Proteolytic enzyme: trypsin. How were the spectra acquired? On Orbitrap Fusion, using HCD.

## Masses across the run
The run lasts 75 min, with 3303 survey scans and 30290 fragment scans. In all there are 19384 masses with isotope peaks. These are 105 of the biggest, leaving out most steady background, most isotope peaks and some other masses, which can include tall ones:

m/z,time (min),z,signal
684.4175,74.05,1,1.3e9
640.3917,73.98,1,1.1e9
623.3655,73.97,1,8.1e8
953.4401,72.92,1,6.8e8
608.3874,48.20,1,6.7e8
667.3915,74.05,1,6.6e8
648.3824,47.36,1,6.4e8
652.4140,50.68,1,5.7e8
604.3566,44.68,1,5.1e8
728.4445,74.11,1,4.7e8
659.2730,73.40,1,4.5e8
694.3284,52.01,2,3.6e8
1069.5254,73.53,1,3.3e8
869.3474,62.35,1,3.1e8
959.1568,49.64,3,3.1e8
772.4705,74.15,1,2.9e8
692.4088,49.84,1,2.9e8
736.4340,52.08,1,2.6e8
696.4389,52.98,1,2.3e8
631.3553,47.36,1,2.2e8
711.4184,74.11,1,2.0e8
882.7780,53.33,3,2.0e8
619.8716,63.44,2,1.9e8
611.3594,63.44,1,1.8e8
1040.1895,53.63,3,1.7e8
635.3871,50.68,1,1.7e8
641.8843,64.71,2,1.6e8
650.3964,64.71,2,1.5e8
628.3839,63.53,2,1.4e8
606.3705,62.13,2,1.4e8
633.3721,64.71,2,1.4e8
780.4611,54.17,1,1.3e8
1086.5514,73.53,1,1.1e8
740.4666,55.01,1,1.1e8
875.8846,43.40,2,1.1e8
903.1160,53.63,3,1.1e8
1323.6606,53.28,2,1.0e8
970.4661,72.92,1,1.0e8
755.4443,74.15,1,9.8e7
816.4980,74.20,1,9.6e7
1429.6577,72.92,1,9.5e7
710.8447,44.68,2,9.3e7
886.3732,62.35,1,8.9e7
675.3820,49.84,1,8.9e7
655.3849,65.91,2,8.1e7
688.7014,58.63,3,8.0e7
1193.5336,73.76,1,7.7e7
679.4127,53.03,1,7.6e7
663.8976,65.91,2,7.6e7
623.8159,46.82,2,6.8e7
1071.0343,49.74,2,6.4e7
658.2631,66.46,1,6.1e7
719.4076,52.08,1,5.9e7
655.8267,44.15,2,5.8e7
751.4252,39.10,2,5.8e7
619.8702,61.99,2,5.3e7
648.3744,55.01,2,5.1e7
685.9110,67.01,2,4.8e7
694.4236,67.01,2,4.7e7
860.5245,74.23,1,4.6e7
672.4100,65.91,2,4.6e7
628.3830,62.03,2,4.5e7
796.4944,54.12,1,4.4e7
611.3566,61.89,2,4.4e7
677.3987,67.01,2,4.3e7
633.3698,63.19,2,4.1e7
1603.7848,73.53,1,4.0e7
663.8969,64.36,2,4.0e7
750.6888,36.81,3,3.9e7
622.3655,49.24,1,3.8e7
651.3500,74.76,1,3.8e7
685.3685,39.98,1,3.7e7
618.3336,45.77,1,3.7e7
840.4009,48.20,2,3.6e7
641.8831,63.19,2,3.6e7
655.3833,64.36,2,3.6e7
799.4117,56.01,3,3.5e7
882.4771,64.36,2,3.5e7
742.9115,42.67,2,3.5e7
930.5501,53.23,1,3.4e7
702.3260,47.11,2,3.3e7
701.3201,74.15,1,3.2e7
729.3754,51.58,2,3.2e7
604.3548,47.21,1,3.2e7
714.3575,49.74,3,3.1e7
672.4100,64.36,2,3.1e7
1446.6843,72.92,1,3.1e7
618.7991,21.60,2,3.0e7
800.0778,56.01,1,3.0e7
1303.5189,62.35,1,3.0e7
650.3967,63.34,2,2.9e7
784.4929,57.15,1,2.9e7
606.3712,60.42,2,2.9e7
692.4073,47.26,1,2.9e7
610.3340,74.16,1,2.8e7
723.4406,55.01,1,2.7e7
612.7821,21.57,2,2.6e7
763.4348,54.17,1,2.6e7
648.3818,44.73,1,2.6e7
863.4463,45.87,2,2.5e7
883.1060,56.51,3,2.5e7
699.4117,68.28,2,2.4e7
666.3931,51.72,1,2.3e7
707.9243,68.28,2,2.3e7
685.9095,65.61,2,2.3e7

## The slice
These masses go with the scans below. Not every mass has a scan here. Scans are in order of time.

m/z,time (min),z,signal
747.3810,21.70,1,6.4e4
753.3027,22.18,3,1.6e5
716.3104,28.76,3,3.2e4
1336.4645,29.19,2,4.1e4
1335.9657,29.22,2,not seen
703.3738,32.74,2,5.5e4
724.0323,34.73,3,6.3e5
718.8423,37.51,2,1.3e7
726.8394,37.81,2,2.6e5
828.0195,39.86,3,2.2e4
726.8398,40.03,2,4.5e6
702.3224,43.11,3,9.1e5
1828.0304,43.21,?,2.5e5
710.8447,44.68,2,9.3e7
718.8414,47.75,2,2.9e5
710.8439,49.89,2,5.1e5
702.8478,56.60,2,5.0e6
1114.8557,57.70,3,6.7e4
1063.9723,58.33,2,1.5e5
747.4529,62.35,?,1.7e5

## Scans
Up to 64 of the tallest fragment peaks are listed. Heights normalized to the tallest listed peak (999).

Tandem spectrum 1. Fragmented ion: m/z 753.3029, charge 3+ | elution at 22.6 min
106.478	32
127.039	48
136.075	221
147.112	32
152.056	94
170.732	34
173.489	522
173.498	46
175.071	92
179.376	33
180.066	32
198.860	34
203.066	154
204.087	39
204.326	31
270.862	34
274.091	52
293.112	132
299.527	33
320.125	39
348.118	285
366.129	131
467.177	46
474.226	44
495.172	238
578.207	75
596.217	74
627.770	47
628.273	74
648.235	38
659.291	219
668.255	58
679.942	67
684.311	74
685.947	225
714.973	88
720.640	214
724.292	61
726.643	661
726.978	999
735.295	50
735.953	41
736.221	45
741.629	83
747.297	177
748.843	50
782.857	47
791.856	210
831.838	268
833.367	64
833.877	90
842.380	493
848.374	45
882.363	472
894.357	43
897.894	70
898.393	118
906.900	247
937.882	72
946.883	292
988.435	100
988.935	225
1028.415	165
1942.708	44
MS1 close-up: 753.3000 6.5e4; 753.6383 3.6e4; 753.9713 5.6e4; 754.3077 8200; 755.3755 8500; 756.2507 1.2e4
Fragment assignments:
mz,ion
147.112,y1+ +K
724.292,y12++
831.838,y14++ +SQ
882.363,y15++ +T
946.883,y16++ +E
1028.415,y17++ +Y
685.947,y17+++
203.066,b2+ +DS
366.129,b3+ +Y
495.172,b4+ +E
596.217,b5+ +T
782.857,y14-H3PO4++
833.367,y15-H3PO4++
897.894,y16-H3PO4++
937.882,y16-H2O++
348.118,b3-H2O+
578.207,b5-H2O+
175.071,a2+
467.177,a4+
720.640,p-H3PO4+++
747.297,p-H2O+++
136.075,imm Y
898.393,y16-H3PO4++ 13C
Best candidate: DSYETSQLDDQSAETHS[+79.9663]HK, probability 0.35 or DSYETS[+79.9663]QLDDQSAETHSHK, probability 0.30 or DSYETSQLDDQS[+79.9663]AETHSHK, probability 0.15 or DSYETSQLDDQSAET[+79.9663]HSHK, probability 0.05
The site of the modification is ambiguous.

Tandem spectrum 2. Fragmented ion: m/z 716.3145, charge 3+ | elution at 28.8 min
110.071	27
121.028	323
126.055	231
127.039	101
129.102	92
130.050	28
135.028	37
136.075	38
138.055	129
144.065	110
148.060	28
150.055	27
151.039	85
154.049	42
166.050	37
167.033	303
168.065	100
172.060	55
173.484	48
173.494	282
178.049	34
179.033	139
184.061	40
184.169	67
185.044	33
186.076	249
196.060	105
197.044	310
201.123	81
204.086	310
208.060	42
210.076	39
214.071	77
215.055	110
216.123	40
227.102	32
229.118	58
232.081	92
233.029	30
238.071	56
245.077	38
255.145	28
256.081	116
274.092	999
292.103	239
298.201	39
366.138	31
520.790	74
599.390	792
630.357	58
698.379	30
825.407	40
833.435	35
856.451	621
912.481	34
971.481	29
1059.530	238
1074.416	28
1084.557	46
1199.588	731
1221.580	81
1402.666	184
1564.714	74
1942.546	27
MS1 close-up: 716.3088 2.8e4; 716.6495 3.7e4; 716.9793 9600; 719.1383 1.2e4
Fragment assignments: -
Best candidate: no peptide assigned

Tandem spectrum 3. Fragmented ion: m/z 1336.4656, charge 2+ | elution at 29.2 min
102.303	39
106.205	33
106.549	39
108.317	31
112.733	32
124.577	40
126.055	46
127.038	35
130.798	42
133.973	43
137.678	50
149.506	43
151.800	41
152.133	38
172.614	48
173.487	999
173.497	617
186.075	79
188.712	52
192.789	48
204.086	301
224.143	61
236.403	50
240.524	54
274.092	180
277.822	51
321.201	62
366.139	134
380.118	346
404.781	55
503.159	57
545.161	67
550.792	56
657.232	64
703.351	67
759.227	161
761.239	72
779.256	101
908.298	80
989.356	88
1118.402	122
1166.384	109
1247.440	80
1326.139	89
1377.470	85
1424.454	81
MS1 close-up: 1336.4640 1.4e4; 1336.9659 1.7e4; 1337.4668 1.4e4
Fragment assignments:
mz,ion
779.256,y6+
908.298,y7+ +E
1166.384,y9+ +EE
989.356,b8+
1118.402,b9+ +E
1247.440,b10+ +E
503.159,y4-H2O+
761.239,y6-H2O+
Best candidate: VEEEDEEEEEEEEEEEEEEDE picked at isotope +1, probability 0.90

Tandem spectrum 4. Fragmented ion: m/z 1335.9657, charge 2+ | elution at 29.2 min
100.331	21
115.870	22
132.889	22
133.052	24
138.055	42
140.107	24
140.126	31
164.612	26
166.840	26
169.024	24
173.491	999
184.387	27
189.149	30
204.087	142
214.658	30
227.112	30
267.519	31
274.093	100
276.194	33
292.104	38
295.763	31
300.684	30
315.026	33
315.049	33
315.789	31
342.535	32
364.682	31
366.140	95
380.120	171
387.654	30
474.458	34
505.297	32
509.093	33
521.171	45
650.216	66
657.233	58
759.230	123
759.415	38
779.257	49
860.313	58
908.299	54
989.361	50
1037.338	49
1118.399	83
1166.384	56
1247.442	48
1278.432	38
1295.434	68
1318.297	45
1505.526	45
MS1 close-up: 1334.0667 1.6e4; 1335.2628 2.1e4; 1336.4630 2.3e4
Fragment assignments:
mz,ion
521.171,y4+
650.216,y5+ +E
779.257,y6+ +E
908.299,y7+ +E
1037.338,y8+ +E
1166.384,y9+ +E
1295.434,y10+ +E
860.313,b7+
989.361,b8+ +E
1118.399,b9+ +E
1247.442,b10+ +E
1505.526,b12+ +EE
Best candidate: VEEEDEEEEEEEEEEEEEEDE, probability 0.99

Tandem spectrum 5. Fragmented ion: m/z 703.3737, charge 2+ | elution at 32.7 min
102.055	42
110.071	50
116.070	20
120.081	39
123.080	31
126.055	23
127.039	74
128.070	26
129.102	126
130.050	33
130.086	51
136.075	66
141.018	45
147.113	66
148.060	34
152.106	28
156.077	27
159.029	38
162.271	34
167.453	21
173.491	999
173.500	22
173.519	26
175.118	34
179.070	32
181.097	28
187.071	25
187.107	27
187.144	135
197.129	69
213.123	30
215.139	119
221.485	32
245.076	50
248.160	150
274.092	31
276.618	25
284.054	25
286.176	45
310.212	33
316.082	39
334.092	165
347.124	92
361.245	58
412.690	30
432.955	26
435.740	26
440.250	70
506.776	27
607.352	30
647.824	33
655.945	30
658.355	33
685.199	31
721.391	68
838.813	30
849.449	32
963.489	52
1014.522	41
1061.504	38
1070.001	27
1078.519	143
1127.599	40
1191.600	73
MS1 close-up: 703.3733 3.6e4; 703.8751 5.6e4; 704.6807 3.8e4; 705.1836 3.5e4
Fragment assignments:
mz,ion
147.113,y1+ +K
248.160,y2+ +T
361.245,y3+ +I
607.352,y5+ +M[+15.9949]V
721.391,y6+ +N
849.449,y7+ +Q
963.489,y8+ +N
1078.519,y9+ +D
1191.600,y10+ +L
215.139,b2+ +LT
129.102,y1-H2O+
130.086,y1-NH3+
1014.522,y9-CH4SO+
1127.599,y10-CH4SO+
197.129,b2-H2O+
310.212,b3-H2O+
187.144,a2+
Best candidate: LTLDNQNM[+15.9949]VITK, probability 0.99

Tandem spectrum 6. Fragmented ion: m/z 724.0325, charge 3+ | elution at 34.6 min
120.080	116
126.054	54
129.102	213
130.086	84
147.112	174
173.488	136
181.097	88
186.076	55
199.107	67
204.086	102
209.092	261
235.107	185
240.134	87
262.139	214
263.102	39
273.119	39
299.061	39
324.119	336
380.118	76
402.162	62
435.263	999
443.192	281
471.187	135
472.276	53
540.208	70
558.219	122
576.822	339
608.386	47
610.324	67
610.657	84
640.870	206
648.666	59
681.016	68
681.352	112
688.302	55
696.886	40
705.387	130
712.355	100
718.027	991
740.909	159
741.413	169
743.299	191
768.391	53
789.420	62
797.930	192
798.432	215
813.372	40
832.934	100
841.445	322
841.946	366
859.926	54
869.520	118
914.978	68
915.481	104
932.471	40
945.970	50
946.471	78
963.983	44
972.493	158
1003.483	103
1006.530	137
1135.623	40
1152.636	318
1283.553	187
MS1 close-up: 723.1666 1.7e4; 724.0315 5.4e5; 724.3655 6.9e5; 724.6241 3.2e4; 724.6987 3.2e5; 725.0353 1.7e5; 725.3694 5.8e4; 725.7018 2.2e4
Fragment assignments:
mz,ion
147.112,y1+ +K
262.139,y2+ +D
472.276,y4+ +PI
869.520,y7+ +IRQ
435.263,y7++
1152.636,y10+ +PAD
576.822,y10++
640.870,y11++ +K
705.387,y12++ +E
740.909,y13++ +A
797.930,y14++ +N
841.445,y15++ +S
914.978,y16++ +F
610.324,y16+++
972.493,y17++ +D
648.666,y17+++
681.016,y18+++ +P
129.102,y1-H2O+
130.086,y1-NH3+
789.420,y14-NH3++
832.934,y15-NH3++
963.983,y17-NH3++
209.092,b2-H2O+
324.119,b3-H2O+
471.187,b4-H2O+
558.219,b5-H2O+
743.299,b7-H2O+
1283.553,b12-H2O+
945.970,b17-H2O++
946.471,b17-NH3++
1003.483,b18-H2O++
199.107,a2+
718.027,p-H2O+++
235.107,int FS
263.102,int DF
273.119,int SNA
402.162,int SNAE
120.080,imm F
610.657,y16+++ 13C
681.352,y18+++ 13C
741.413,y13++ 13C
798.432,y14++ 13C
841.946,y15++ 13C
915.481,y16++ 13C
Best candidate: EPDFSNAEKPADIRQPIDK, probability 0.99

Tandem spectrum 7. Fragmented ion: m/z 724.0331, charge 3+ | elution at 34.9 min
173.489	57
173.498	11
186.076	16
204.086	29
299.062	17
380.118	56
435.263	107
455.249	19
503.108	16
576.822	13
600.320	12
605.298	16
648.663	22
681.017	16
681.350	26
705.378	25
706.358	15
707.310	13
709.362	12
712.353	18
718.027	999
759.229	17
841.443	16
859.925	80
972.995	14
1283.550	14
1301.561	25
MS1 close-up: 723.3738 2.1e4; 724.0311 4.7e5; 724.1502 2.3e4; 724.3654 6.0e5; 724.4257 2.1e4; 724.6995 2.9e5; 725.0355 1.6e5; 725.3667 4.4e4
The same precursor as scan 6 and at about the same time. Recurring here: scan 6's y7++, y10++, y15++, y17+++ and y18+++.
Fragment assignments:
mz,ion
435.263,y7++
576.822,y10++ +PAD
841.443,y15++
648.663,y17+++ +DF
681.017,y18+++ +P
1301.561,b12+
455.249,y4-NH3+
1283.550,b12-H2O+
718.027,p-H2O+++
681.350,y18+++ 13C
Best candidate: EPDFSNAEKPADIRQPIDK, probability 0.60

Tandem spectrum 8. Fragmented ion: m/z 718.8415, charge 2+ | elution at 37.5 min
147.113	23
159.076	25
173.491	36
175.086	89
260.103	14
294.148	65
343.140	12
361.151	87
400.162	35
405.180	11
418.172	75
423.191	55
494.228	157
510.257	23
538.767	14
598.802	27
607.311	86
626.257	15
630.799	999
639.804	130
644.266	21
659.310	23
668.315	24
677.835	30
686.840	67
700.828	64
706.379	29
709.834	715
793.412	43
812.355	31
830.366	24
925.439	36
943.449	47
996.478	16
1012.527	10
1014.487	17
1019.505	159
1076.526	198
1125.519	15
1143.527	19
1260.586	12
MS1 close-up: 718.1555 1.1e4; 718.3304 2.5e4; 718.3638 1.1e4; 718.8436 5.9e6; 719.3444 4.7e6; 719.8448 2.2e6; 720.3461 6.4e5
Fragment assignments:
mz,ion
147.113,y1+ +K
294.148,y2+ +M[+15.9949]
423.191,y3+ +E
494.228,y4+ +A
607.311,y5+ +I
706.379,y6+ +V
793.412,y7+ +S
1019.505,y9+ +PE
510.257,y9++
1076.526,y10+ +G
538.767,y10++
639.804,y11++ +W[+15.9949]
668.315,y12++ +G
159.076,b2+ +TG
361.151,b3+ +W[+15.9949]
418.172,b4+ +G
644.266,b6+ +PE
830.366,b8+ +SV
943.449,b9+ +I
1014.487,b10+ +A
1143.527,b11+ +E
405.180,y3-H2O+
1012.527,y10-CH4SO+
1260.586,y11-H2O+
630.799,y11-H2O++
659.310,y12-H2O++
343.140,b3-H2O+
400.162,b4-H2O+
626.257,b6-H2O+
812.355,b8-H2O+
925.439,b9-H2O+
996.478,b10-H2O+
1125.519,b11-H2O+
686.840,p-CH4SO++
709.834,p-H2O++
260.103,int GW[+15.9949]
Best candidate: TGW[+15.9949]GPESVIAEM[+15.9949]K, probability 0.90

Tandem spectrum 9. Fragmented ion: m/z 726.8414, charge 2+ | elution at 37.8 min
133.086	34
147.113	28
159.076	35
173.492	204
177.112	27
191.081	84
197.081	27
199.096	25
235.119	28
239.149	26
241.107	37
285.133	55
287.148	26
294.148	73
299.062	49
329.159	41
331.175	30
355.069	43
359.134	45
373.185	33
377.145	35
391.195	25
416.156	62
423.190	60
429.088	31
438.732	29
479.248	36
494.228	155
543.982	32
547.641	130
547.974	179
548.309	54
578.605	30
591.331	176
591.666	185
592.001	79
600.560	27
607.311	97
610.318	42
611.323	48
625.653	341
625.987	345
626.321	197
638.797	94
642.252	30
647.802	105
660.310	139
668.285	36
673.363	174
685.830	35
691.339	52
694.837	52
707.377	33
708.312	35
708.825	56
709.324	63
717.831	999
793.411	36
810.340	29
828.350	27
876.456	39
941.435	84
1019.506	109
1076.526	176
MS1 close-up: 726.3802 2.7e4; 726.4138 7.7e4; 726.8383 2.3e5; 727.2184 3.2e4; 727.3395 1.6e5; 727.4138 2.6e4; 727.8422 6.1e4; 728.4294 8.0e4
Relative to scan 8, the neutral mass is about 16.00 Da heavier. Recurring here: that scan's y1+, y2+, y3+, y4+, y5+, y7+, y9+ and y10+. Moved by the same mass, divided by the ion's charge: that scan's b3+ to 377.145, y11++ to 647.802.
Fragment assignments:
mz,ion
147.113,y1+ +K
294.148,y2+ +M[+15.9949]
423.190,y3+ +E
494.228,y4+ +A
607.311,y5+ +I
793.411,y7+ +SV
1019.506,y9+ +PE
1076.526,y10+ +G
647.802,y11++ +W[+31.9898]
159.076,b2+ +TG
377.145,b3+ +W[+31.9898]
638.797,y11-H2O++
359.134,b3-H2O+
416.156,b4-H2O+
642.252,b6-H2O+
828.350,b8-H2O+
941.435,b9-H2O+
694.837,p-CH4SO++
717.831,p-H2O++
Best candidate: TGW[+31.9898]GPESVIAEM[+15.9949]K, probability 0.90

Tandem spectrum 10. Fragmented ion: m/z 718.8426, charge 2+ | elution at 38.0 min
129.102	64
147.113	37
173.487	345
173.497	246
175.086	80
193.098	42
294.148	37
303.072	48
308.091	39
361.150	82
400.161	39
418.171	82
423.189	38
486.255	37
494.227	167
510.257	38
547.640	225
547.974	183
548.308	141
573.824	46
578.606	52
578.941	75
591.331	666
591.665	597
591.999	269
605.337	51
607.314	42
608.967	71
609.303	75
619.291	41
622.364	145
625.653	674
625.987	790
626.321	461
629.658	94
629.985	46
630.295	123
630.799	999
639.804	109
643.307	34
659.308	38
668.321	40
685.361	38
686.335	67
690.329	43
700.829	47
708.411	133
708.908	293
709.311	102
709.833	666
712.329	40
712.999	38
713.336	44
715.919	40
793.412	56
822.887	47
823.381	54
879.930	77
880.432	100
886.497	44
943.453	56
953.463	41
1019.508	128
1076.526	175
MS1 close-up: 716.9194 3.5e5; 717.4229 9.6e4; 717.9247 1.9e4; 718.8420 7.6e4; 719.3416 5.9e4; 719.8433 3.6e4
Same precursor as scan 8. The peaks in common include that scan's y4+, y5+, y7+, y9+, y9++, y10+, y11++ and y12++.
Fragment assignments:
mz,ion
147.113,y1+ +K
294.148,y2+ +M[+15.9949]
423.189,y3+ +E
494.227,y4+ +A
607.314,y5+ +I
793.412,y7+ +SV
1019.508,y9+ +PE
510.257,y9++
1076.526,y10+ +G
639.804,y11++ +W[+15.9949]
668.321,y12++ +G
361.150,b3+ +TGW[+15.9949]
418.171,b4+ +G
943.453,b9+
129.102,y1-H2O+
630.799,y11-H2O++
659.308,y12-H2O++
400.161,b4-H2O+
709.833,p-H2O++
Best candidate: TGW[+15.9949]GPESVIAEM[+15.9949]K, probability 0.90

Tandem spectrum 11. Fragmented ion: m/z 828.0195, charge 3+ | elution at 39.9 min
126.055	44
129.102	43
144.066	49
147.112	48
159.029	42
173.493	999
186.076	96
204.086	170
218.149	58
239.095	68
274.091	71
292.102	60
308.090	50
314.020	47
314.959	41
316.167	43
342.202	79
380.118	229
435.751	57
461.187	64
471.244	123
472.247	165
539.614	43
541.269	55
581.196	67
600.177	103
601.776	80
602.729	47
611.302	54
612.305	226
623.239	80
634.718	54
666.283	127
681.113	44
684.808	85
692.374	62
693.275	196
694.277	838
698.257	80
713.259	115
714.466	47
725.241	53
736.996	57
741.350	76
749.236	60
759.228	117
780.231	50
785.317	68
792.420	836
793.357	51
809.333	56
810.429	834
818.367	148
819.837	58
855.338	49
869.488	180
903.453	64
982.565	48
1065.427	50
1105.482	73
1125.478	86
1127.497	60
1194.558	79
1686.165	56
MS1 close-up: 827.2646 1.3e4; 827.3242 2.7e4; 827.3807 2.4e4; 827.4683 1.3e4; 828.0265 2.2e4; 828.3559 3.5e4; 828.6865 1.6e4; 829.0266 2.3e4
Fragment assignments: -
Best candidate: no confident match

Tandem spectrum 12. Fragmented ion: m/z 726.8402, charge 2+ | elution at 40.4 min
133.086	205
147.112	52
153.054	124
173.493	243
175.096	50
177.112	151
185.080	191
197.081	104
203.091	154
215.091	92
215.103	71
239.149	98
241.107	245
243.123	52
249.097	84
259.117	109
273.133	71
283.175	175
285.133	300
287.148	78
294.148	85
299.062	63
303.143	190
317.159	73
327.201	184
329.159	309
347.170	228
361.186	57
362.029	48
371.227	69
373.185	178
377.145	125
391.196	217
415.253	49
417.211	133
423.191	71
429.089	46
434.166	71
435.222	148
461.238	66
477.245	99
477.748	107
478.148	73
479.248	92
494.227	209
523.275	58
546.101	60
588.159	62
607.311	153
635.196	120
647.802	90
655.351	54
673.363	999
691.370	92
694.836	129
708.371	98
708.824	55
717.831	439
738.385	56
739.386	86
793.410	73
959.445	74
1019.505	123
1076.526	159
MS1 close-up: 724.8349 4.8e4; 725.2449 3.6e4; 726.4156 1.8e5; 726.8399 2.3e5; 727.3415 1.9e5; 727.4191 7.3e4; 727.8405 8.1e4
Same precursor as scan 9, but 3 min later. The peaks in common include that scan's y2+, y3+, y4+, y5+, y7+, y9+, y10+ and y11++.
Fragment assignments:
mz,ion
147.112,y1+ +K
294.148,y2+ +M[+15.9949]
423.191,y3+ +E
494.227,y4+ +A
607.311,y5+ +I
793.410,y7+ +SV
1019.505,y9+ +PE
1076.526,y10+ +G
647.802,y11++ +W[+31.9898]
377.145,b3+ +TGW[+31.9898]
434.166,b4+ +G
959.445,b9+
694.836,p-CH4SO++
717.831,p-H2O++
371.227,int SVIA
Best candidate: TGW[+31.9898]GPESVIAEM[+15.9949]K, probability 0.90

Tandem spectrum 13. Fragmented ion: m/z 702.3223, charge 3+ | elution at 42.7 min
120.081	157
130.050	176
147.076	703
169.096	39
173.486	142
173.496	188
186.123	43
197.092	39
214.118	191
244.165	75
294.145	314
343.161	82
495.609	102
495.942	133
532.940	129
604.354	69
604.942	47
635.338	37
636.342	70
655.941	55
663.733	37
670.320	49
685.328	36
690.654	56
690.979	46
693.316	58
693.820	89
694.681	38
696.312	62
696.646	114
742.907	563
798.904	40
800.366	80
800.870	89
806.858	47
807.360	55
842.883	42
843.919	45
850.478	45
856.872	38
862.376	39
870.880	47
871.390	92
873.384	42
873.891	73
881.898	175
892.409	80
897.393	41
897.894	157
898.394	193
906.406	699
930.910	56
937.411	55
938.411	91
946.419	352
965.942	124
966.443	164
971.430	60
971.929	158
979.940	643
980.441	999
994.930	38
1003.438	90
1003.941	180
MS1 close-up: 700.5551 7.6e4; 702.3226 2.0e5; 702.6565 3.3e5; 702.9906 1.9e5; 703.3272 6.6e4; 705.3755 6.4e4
Fragment assignments:
mz,ion
147.076,y1+ +Q
294.145,y2+ +F
873.384,y8+
800.366,y14++
881.898,y15++ +Y
946.419,y16++ +E
1003.438,y17++ +N
214.118,b2+ +VN
343.161,b3+ +E
806.858,b13++
870.880,b15++ +AG
906.406,b16++ +A
979.940,b17++ +F
130.050,y1-NH3+
937.411,y16-H2O++
994.930,y17-NH3++
197.092,b2-NH3+
862.376,b15-NH3++
897.393,b16-H2O++
897.894,b16-NH3++
971.430,b17-NH3++
186.123,a2+
696.312,p-H2O+++
696.646,p-NH3+++
120.081,imm F
800.870,y14++ 13C
807.360,b13++ 13C
898.394,b16-NH3++ 13C
980.441,b17++ 13C
1003.941,y17++ 13C
Best candidate: VNEYSFLNHQHQDAGAFQ, probability 0.99

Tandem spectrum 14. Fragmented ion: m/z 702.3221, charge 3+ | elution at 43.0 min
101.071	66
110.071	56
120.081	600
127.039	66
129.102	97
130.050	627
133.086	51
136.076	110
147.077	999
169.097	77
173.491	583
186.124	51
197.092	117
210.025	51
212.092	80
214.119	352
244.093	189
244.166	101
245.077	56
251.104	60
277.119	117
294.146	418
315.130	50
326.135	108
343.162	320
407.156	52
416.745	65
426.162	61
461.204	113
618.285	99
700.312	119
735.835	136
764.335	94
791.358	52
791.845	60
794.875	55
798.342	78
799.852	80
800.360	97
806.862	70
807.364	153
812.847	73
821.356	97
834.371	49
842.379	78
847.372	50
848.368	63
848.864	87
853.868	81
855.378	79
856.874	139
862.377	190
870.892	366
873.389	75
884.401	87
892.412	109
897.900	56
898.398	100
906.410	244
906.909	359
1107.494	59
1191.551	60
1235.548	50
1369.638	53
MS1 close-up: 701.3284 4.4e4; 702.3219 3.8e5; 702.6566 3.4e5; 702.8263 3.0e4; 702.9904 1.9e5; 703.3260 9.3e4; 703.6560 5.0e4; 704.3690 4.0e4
The same precursor as scan 13 and at about the same time. Shared peaks include scan 13's b2+, b3+, b13++, b15++, b16++, y1+, y2+ and y8+.
Fragment assignments:
mz,ion
147.077,y1+ +Q
294.146,y2+ +F
873.389,y8+
214.119,b2+ +VN
343.162,b3+ +E
1369.638,b11+
806.862,b13++ +QD
842.379,b14++ +A
870.892,b15++ +G
906.410,b16++ +A
130.050,y1-NH3+
277.119,y2-NH3+
855.378,y8-H2O+
791.358,y14-H2O++
197.092,b2-NH3+
326.135,b3-NH3+
798.342,b13-NH3++
862.377,b15-NH3++
897.900,b16-NH3++
186.124,a2+
244.093,int NE
251.104,int YS
315.130,int QDA
407.156,int NEY
101.071,imm Q
110.071,imm H
120.081,imm F
136.076,imm Y
898.398,b16-NH3++ 13C
906.909,b16++ 13C
Best candidate: VNEYSFLNHQHQDAGAFQ, probability 0.99

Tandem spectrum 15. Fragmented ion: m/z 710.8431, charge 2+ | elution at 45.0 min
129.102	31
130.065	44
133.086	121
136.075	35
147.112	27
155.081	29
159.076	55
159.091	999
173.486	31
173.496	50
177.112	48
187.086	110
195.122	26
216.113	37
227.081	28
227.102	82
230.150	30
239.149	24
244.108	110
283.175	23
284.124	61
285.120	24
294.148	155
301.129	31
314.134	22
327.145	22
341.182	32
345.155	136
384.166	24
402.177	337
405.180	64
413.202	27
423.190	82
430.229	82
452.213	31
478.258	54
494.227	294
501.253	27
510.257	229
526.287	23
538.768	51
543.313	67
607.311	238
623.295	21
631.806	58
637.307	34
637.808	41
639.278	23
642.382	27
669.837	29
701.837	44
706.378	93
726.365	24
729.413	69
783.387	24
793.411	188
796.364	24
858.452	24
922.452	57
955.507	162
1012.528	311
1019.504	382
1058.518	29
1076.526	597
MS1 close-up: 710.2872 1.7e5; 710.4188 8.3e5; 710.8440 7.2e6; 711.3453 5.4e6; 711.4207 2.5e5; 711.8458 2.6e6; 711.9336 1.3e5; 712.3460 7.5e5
Against scan 8, the neutral mass is about 16.00 Da lighter. Shared peaks include that scan's y4+, y5+, y6+, y7+, y9+, y9++, y10+ and y10++. Shifted by that mass, divided by the ion's charge: scan 8's b3+ to 345.155, b4+ to 402.177, y11++ to 631.806.
Fragment assignments:
mz,ion
147.112,y1+ +K
294.148,y2+ +M[+15.9949]
423.190,y3+ +E
494.227,y4+ +A
607.311,y5+ +I
706.378,y6+ +V
793.411,y7+ +S
922.452,y8+ +E
1019.504,y9+ +P
510.257,y9++
1076.526,y10+ +G
538.768,y10++
631.806,y11++ +W
159.076,b2+ +TG
345.155,b3+ +W
402.177,b4+ +G
129.102,y1-H2O+
230.150,y2-CH4SO+
405.180,y3-H2O+
430.229,y4-CH4SO+
543.313,y5-CH4SO+
642.382,y6-CH4SO+
729.413,y7-CH4SO+
858.452,y8-CH4SO+
955.507,y9-CH4SO+
478.258,y9-CH4SO++
501.253,y9-H2O++
1012.528,y10-CH4SO+
1058.518,y10-H2O+
623.295,y11-NH3++
327.145,b3-H2O+
384.166,b4-H2O+
796.364,b8-H2O+
701.837,p-H2O++
155.081,int GP
216.113,int GW-CO
227.102,int PE
244.108,int GW
284.124,int GPE
301.129,int GWG
314.134,int PES
413.202,int PESV
526.287,int PESVI
159.091,imm W
Best candidate: TGWGPESVIAEM[+15.9949]K, probability 0.99

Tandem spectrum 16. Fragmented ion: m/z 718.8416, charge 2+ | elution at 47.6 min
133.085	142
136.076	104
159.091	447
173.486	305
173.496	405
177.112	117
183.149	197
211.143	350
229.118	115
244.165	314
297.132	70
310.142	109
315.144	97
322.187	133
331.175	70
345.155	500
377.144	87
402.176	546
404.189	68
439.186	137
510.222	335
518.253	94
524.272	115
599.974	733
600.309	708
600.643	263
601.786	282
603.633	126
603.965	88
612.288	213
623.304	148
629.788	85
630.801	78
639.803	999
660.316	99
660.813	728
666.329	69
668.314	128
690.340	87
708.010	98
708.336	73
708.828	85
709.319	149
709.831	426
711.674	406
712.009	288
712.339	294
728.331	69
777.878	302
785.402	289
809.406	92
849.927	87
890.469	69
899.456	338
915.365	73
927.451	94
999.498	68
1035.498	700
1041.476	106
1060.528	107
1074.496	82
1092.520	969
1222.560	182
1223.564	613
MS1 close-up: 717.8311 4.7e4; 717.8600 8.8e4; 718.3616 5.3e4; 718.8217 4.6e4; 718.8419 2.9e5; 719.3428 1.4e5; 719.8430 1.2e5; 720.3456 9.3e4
Against scan 15, the neutral mass is about 16.00 Da heavier. The peaks in common include scan 15's b3+ and b4+. Shifted by that mass: scan 15's y2+ to 310.142, y3+ to 439.186, y4+ to 510.222, y5+ to 623.304, y7+ to 809.406.
Fragment assignments:
mz,ion
310.142,y2+ +M[+31.9898]K
439.186,y3+ +E
510.222,y4+ +A
623.304,y5+ +I
809.406,y7+ +SV
1035.498,y9+ +PE
518.253,y9++
1092.520,y10+ +G
639.803,y11++ +W
668.314,y12++ +G
345.155,b3+ +TGW
402.176,b4+ +G
927.451,b9+
630.801,y11-H2O++
899.456,a9+
709.831,p-H2O++
159.091,imm W
Best candidate: TGWGPESVIAEM[+31.9898]K, probability 0.90

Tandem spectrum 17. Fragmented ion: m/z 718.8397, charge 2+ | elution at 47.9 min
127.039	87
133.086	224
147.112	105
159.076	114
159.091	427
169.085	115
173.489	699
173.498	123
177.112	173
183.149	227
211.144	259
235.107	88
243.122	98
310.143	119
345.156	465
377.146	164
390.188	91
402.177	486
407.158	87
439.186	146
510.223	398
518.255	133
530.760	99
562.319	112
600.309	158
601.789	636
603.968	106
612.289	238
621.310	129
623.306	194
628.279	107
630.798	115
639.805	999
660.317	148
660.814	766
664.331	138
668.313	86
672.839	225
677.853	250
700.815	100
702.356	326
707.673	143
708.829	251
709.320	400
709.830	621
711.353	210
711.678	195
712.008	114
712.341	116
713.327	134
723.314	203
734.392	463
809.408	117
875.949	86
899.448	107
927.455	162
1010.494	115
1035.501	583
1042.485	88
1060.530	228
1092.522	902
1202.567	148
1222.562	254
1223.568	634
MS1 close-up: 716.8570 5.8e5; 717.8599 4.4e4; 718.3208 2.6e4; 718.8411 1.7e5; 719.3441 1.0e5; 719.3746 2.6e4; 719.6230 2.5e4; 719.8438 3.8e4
Same precursor as scan 16 and at about the same time. Shared peaks include scan 16's y4+, y5+, y7+, y9+, y9++, y10+, y11++ and y12++.
Fragment assignments:
mz,ion
147.112,y1+ +K
310.143,y2+ +M[+31.9898]
439.186,y3+ +E
510.223,y4+ +A
623.306,y5+ +I
809.408,y7+ +SV
1035.501,y9+ +PE
518.255,y9++
1092.522,y10+ +G
639.805,y11++ +W
668.313,y12++ +G
159.076,b2+ +TG
345.156,b3+ +W
402.177,b4+ +G
927.455,b9+
630.798,y11-H2O++
709.830,p-H2O++
159.091,imm W
Best candidate: TGWGPESVIAEM[+31.9898]K, probability 0.90

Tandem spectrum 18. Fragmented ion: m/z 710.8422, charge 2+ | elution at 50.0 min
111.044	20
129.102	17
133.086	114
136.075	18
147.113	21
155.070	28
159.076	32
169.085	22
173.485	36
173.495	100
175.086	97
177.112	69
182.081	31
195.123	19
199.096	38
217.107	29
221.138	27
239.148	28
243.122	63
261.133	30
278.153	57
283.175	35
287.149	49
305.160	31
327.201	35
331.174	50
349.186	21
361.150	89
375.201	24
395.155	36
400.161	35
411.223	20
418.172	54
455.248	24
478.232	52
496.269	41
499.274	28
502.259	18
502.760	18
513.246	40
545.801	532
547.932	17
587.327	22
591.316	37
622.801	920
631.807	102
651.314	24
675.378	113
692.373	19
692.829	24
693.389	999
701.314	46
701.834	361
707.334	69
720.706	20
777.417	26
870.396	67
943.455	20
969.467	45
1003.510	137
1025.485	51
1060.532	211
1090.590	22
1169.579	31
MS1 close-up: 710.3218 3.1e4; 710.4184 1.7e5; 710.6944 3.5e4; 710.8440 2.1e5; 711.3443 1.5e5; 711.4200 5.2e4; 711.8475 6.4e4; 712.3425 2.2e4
The same precursor as scan 15, but 5 min later. A modification may sit on another residue here, which would move the fragments between the two sites. Shared peaks include that scan's b2+, y1+ and y11++.
Fragment assignments:
mz,ion
147.113,y1+ +K
278.153,y2+ +M
478.232,y4+ +AE
591.316,y5+ +I
777.417,y7+ +SV
1003.510,y9+ +PE
502.259,y9++
1060.532,y10+ +G
631.807,y11++ +W[+15.9949]
159.076,b2+ +TG
361.150,b3+ +W[+15.9949]
418.172,b4+ +G
943.455,b9+
129.102,y1-H2O+
622.801,y11-H2O++
651.314,y12-H2O++
400.161,b4-H2O+
701.834,p-H2O++
502.760,y9++ 13C
Best candidate: TGW[+15.9949]GPESVIAEMK, probability 0.90

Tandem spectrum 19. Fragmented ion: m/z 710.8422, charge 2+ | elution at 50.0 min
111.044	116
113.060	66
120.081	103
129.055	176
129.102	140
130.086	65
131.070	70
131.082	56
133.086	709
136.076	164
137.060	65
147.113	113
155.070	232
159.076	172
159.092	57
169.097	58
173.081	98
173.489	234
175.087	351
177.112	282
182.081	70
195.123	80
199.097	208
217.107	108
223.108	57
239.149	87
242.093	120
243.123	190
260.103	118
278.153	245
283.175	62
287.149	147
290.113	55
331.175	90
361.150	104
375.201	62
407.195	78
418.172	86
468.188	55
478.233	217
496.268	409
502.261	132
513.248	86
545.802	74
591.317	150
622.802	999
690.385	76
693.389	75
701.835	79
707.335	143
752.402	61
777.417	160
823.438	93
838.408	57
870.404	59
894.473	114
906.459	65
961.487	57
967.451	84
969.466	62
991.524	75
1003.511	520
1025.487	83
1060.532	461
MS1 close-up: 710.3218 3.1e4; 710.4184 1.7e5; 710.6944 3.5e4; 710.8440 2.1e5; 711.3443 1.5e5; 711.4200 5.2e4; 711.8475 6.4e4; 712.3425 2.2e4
Same precursor as scan 18 and at about the same time. Recurring here: scan 18's y1+, y2+, y4+, y5+, y7+, y9+, y9++ and y10+.
Fragment assignments:
mz,ion
147.113,y1+ +K
278.153,y2+ +M
407.195,y3+ +E
478.233,y4+ +A
591.317,y5+ +I
690.385,y6+ +V
777.417,y7+ +S
906.459,y8+ +E
1003.511,y9+ +P
502.261,y9++
1060.532,y10+ +G
159.076,b2+ +TG
361.150,b3+ +W[+15.9949]
418.172,b4+ +G
129.102,y1-H2O+
130.086,y1-NH3+
622.802,y11-H2O++
131.082,a2+
701.835,p-H2O++
159.092,imm W
Best candidate: TGW[+15.9949]GPESVIAEMK, probability 0.90

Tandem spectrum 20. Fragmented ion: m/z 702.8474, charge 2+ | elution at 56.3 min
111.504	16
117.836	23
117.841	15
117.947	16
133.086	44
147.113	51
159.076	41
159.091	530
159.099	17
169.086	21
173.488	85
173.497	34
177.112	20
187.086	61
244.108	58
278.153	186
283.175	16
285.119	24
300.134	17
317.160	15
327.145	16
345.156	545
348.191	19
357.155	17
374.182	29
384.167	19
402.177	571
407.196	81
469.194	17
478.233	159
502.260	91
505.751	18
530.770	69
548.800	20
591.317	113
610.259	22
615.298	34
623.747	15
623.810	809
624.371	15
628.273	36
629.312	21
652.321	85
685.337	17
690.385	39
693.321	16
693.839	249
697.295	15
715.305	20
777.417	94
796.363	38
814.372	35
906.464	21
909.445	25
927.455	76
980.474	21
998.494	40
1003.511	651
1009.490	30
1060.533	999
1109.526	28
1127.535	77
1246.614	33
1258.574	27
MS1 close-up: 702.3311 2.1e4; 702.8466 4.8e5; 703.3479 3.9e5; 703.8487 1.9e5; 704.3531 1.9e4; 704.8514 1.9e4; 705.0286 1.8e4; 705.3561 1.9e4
Relative to scan 18, the neutral mass is about 15.99 Da lighter. Recurring here: scan 18's y1+, y2+, y4+, y5+, y7+, y9+, y9++ and y10+. Shifted by that mass, divided by the ion's charge: scan 18's b3+ to 345.156, b4+ to 402.177, b9+ to 927.455, y11++ to 623.810.
Fragment assignments:
mz,ion
147.113,y1+ +K
278.153,y2+ +M
407.196,y3+ +E
478.233,y4+ +A
591.317,y5+ +I
690.385,y6+ +V
777.417,y7+ +S
906.464,y8+ +E
1003.511,y9+ +P
502.260,y9++
1060.533,y10+ +G
530.770,y10++
1246.614,y11+ +W
623.810,y11++
652.321,y12++ +G
159.076,b2+ +TG
345.156,b3+ +W
402.177,b4+ +G
628.273,b6+ +PE
715.305,b7+ +S
814.372,b8+ +V
927.455,b9+ +I
998.494,b10+ +A
1127.535,b11+ +E
1258.574,b12+ +M
615.298,y11-NH3++
327.145,b3-H2O+
384.167,b4-H2O+
610.259,b6-H2O+
697.295,b7-H2O+
796.363,b8-H2O+
909.445,b9-H2O+
980.474,b10-H2O+
1109.526,b11-H2O+
317.160,a3+
374.182,a4+
693.839,p-H2O++
244.108,int GW
159.091,imm W
Best candidate: TGWGPESVIAEMK, probability 0.99

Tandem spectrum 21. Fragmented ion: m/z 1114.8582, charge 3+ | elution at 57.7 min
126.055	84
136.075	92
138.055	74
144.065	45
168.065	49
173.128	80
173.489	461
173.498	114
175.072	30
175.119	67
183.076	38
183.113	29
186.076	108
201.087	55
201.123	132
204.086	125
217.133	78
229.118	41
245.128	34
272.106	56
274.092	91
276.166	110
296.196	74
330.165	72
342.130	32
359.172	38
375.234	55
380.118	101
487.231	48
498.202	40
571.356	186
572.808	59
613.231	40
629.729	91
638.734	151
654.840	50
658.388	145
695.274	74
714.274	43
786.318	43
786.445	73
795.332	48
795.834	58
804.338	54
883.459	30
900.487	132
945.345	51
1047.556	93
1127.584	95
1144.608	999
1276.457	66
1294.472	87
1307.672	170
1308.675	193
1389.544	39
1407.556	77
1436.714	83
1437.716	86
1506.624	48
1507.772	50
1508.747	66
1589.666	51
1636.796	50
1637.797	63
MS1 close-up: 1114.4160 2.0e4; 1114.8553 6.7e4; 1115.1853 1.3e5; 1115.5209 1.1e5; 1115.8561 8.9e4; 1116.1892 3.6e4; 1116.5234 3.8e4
Fragment assignments:
mz,ion
175.119,y1+ +R
276.166,y2+ +T
375.234,y3+ +V
571.356,y5+ +PV
658.388,y6+ +S
786.445,y7+ +Q
900.487,y8+ +N
1047.556,y9+ +F
1144.608,y10+ +P
572.808,y10++
1307.672,y11+ +Y
1436.714,y12+ +E
1636.796,y14+ +EA
272.106,b2+ +C[+39.9949]K
498.202,b4+ +PE
613.231,b5+ +D
714.274,b6+ +T
945.345,b8+ +AC[+57.0215]
1294.472,b11+ +M[+15.9949]TT
1407.556,b12+ +L
1506.624,b13+ +V
804.338,b14++ +T
883.459,y8-NH3+
1127.584,y10-NH3+
1276.457,b11-H2O+
638.734,b11-H2O++
1389.544,b12-H2O+
695.274,b12-H2O++
1589.666,b14-H2O+
795.332,b14-H2O++
795.834,b14-NH3++
173.128,int VT-CO
183.076,int EA-H2O
183.113,int VT-H2O
201.087,int EA
201.123,int VT
217.133,int PF-CO
229.118,int VE
245.128,int PF
296.196,int PVV
330.165,int TVE
342.130,int PED
359.172,int PFN
487.231,int PFNQ
136.075,imm Y
1308.675,y11+ 13C
1437.716,y12+ 13C
1637.797,y14+ 13C
Best candidate: C[+39.9949]KPEDTAC[+57.0215]M[+15.9949]TTLVTVEAEYPFNQSPVVTR, probability 0.75

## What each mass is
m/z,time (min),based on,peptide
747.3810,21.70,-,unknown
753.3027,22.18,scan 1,DSYETSQLDDQSAETHS[+79.9663]HK (site uncertain)
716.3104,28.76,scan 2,unknown
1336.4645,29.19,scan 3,VEEEDEEEEEEEEEEEEEEDE picked at isotope +1
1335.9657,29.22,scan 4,VEEEDEEEEEEEEEEEEEEDE
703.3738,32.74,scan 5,LTLDNQNM[+15.9949]VITK
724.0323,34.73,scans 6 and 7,EPDFSNAEKPADIRQPIDK
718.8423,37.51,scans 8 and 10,TGW[+15.9949]GPESVIAEM[+15.9949]K
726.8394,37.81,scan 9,TGW[+31.9898]GPESVIAEM[+15.9949]K
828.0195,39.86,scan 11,unknown
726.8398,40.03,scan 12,TGW[+31.9898]GPESVIAEM[+15.9949]K
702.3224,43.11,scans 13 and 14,VNEYSFLNHQHQDAGAFQ
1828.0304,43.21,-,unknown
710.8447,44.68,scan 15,TGWGPESVIAEM[+15.9949]K
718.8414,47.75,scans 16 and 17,TGWGPESVIAEM[+31.9898]K
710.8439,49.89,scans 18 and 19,TGW[+15.9949]GPESVIAEMK
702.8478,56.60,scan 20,TGWGPESVIAEMK
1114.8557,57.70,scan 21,C[+39.9949]KPEDTAC[+57.0215]M[+15.9949]TTLVTVEAEYPFNQSPVVTR (uncertain)
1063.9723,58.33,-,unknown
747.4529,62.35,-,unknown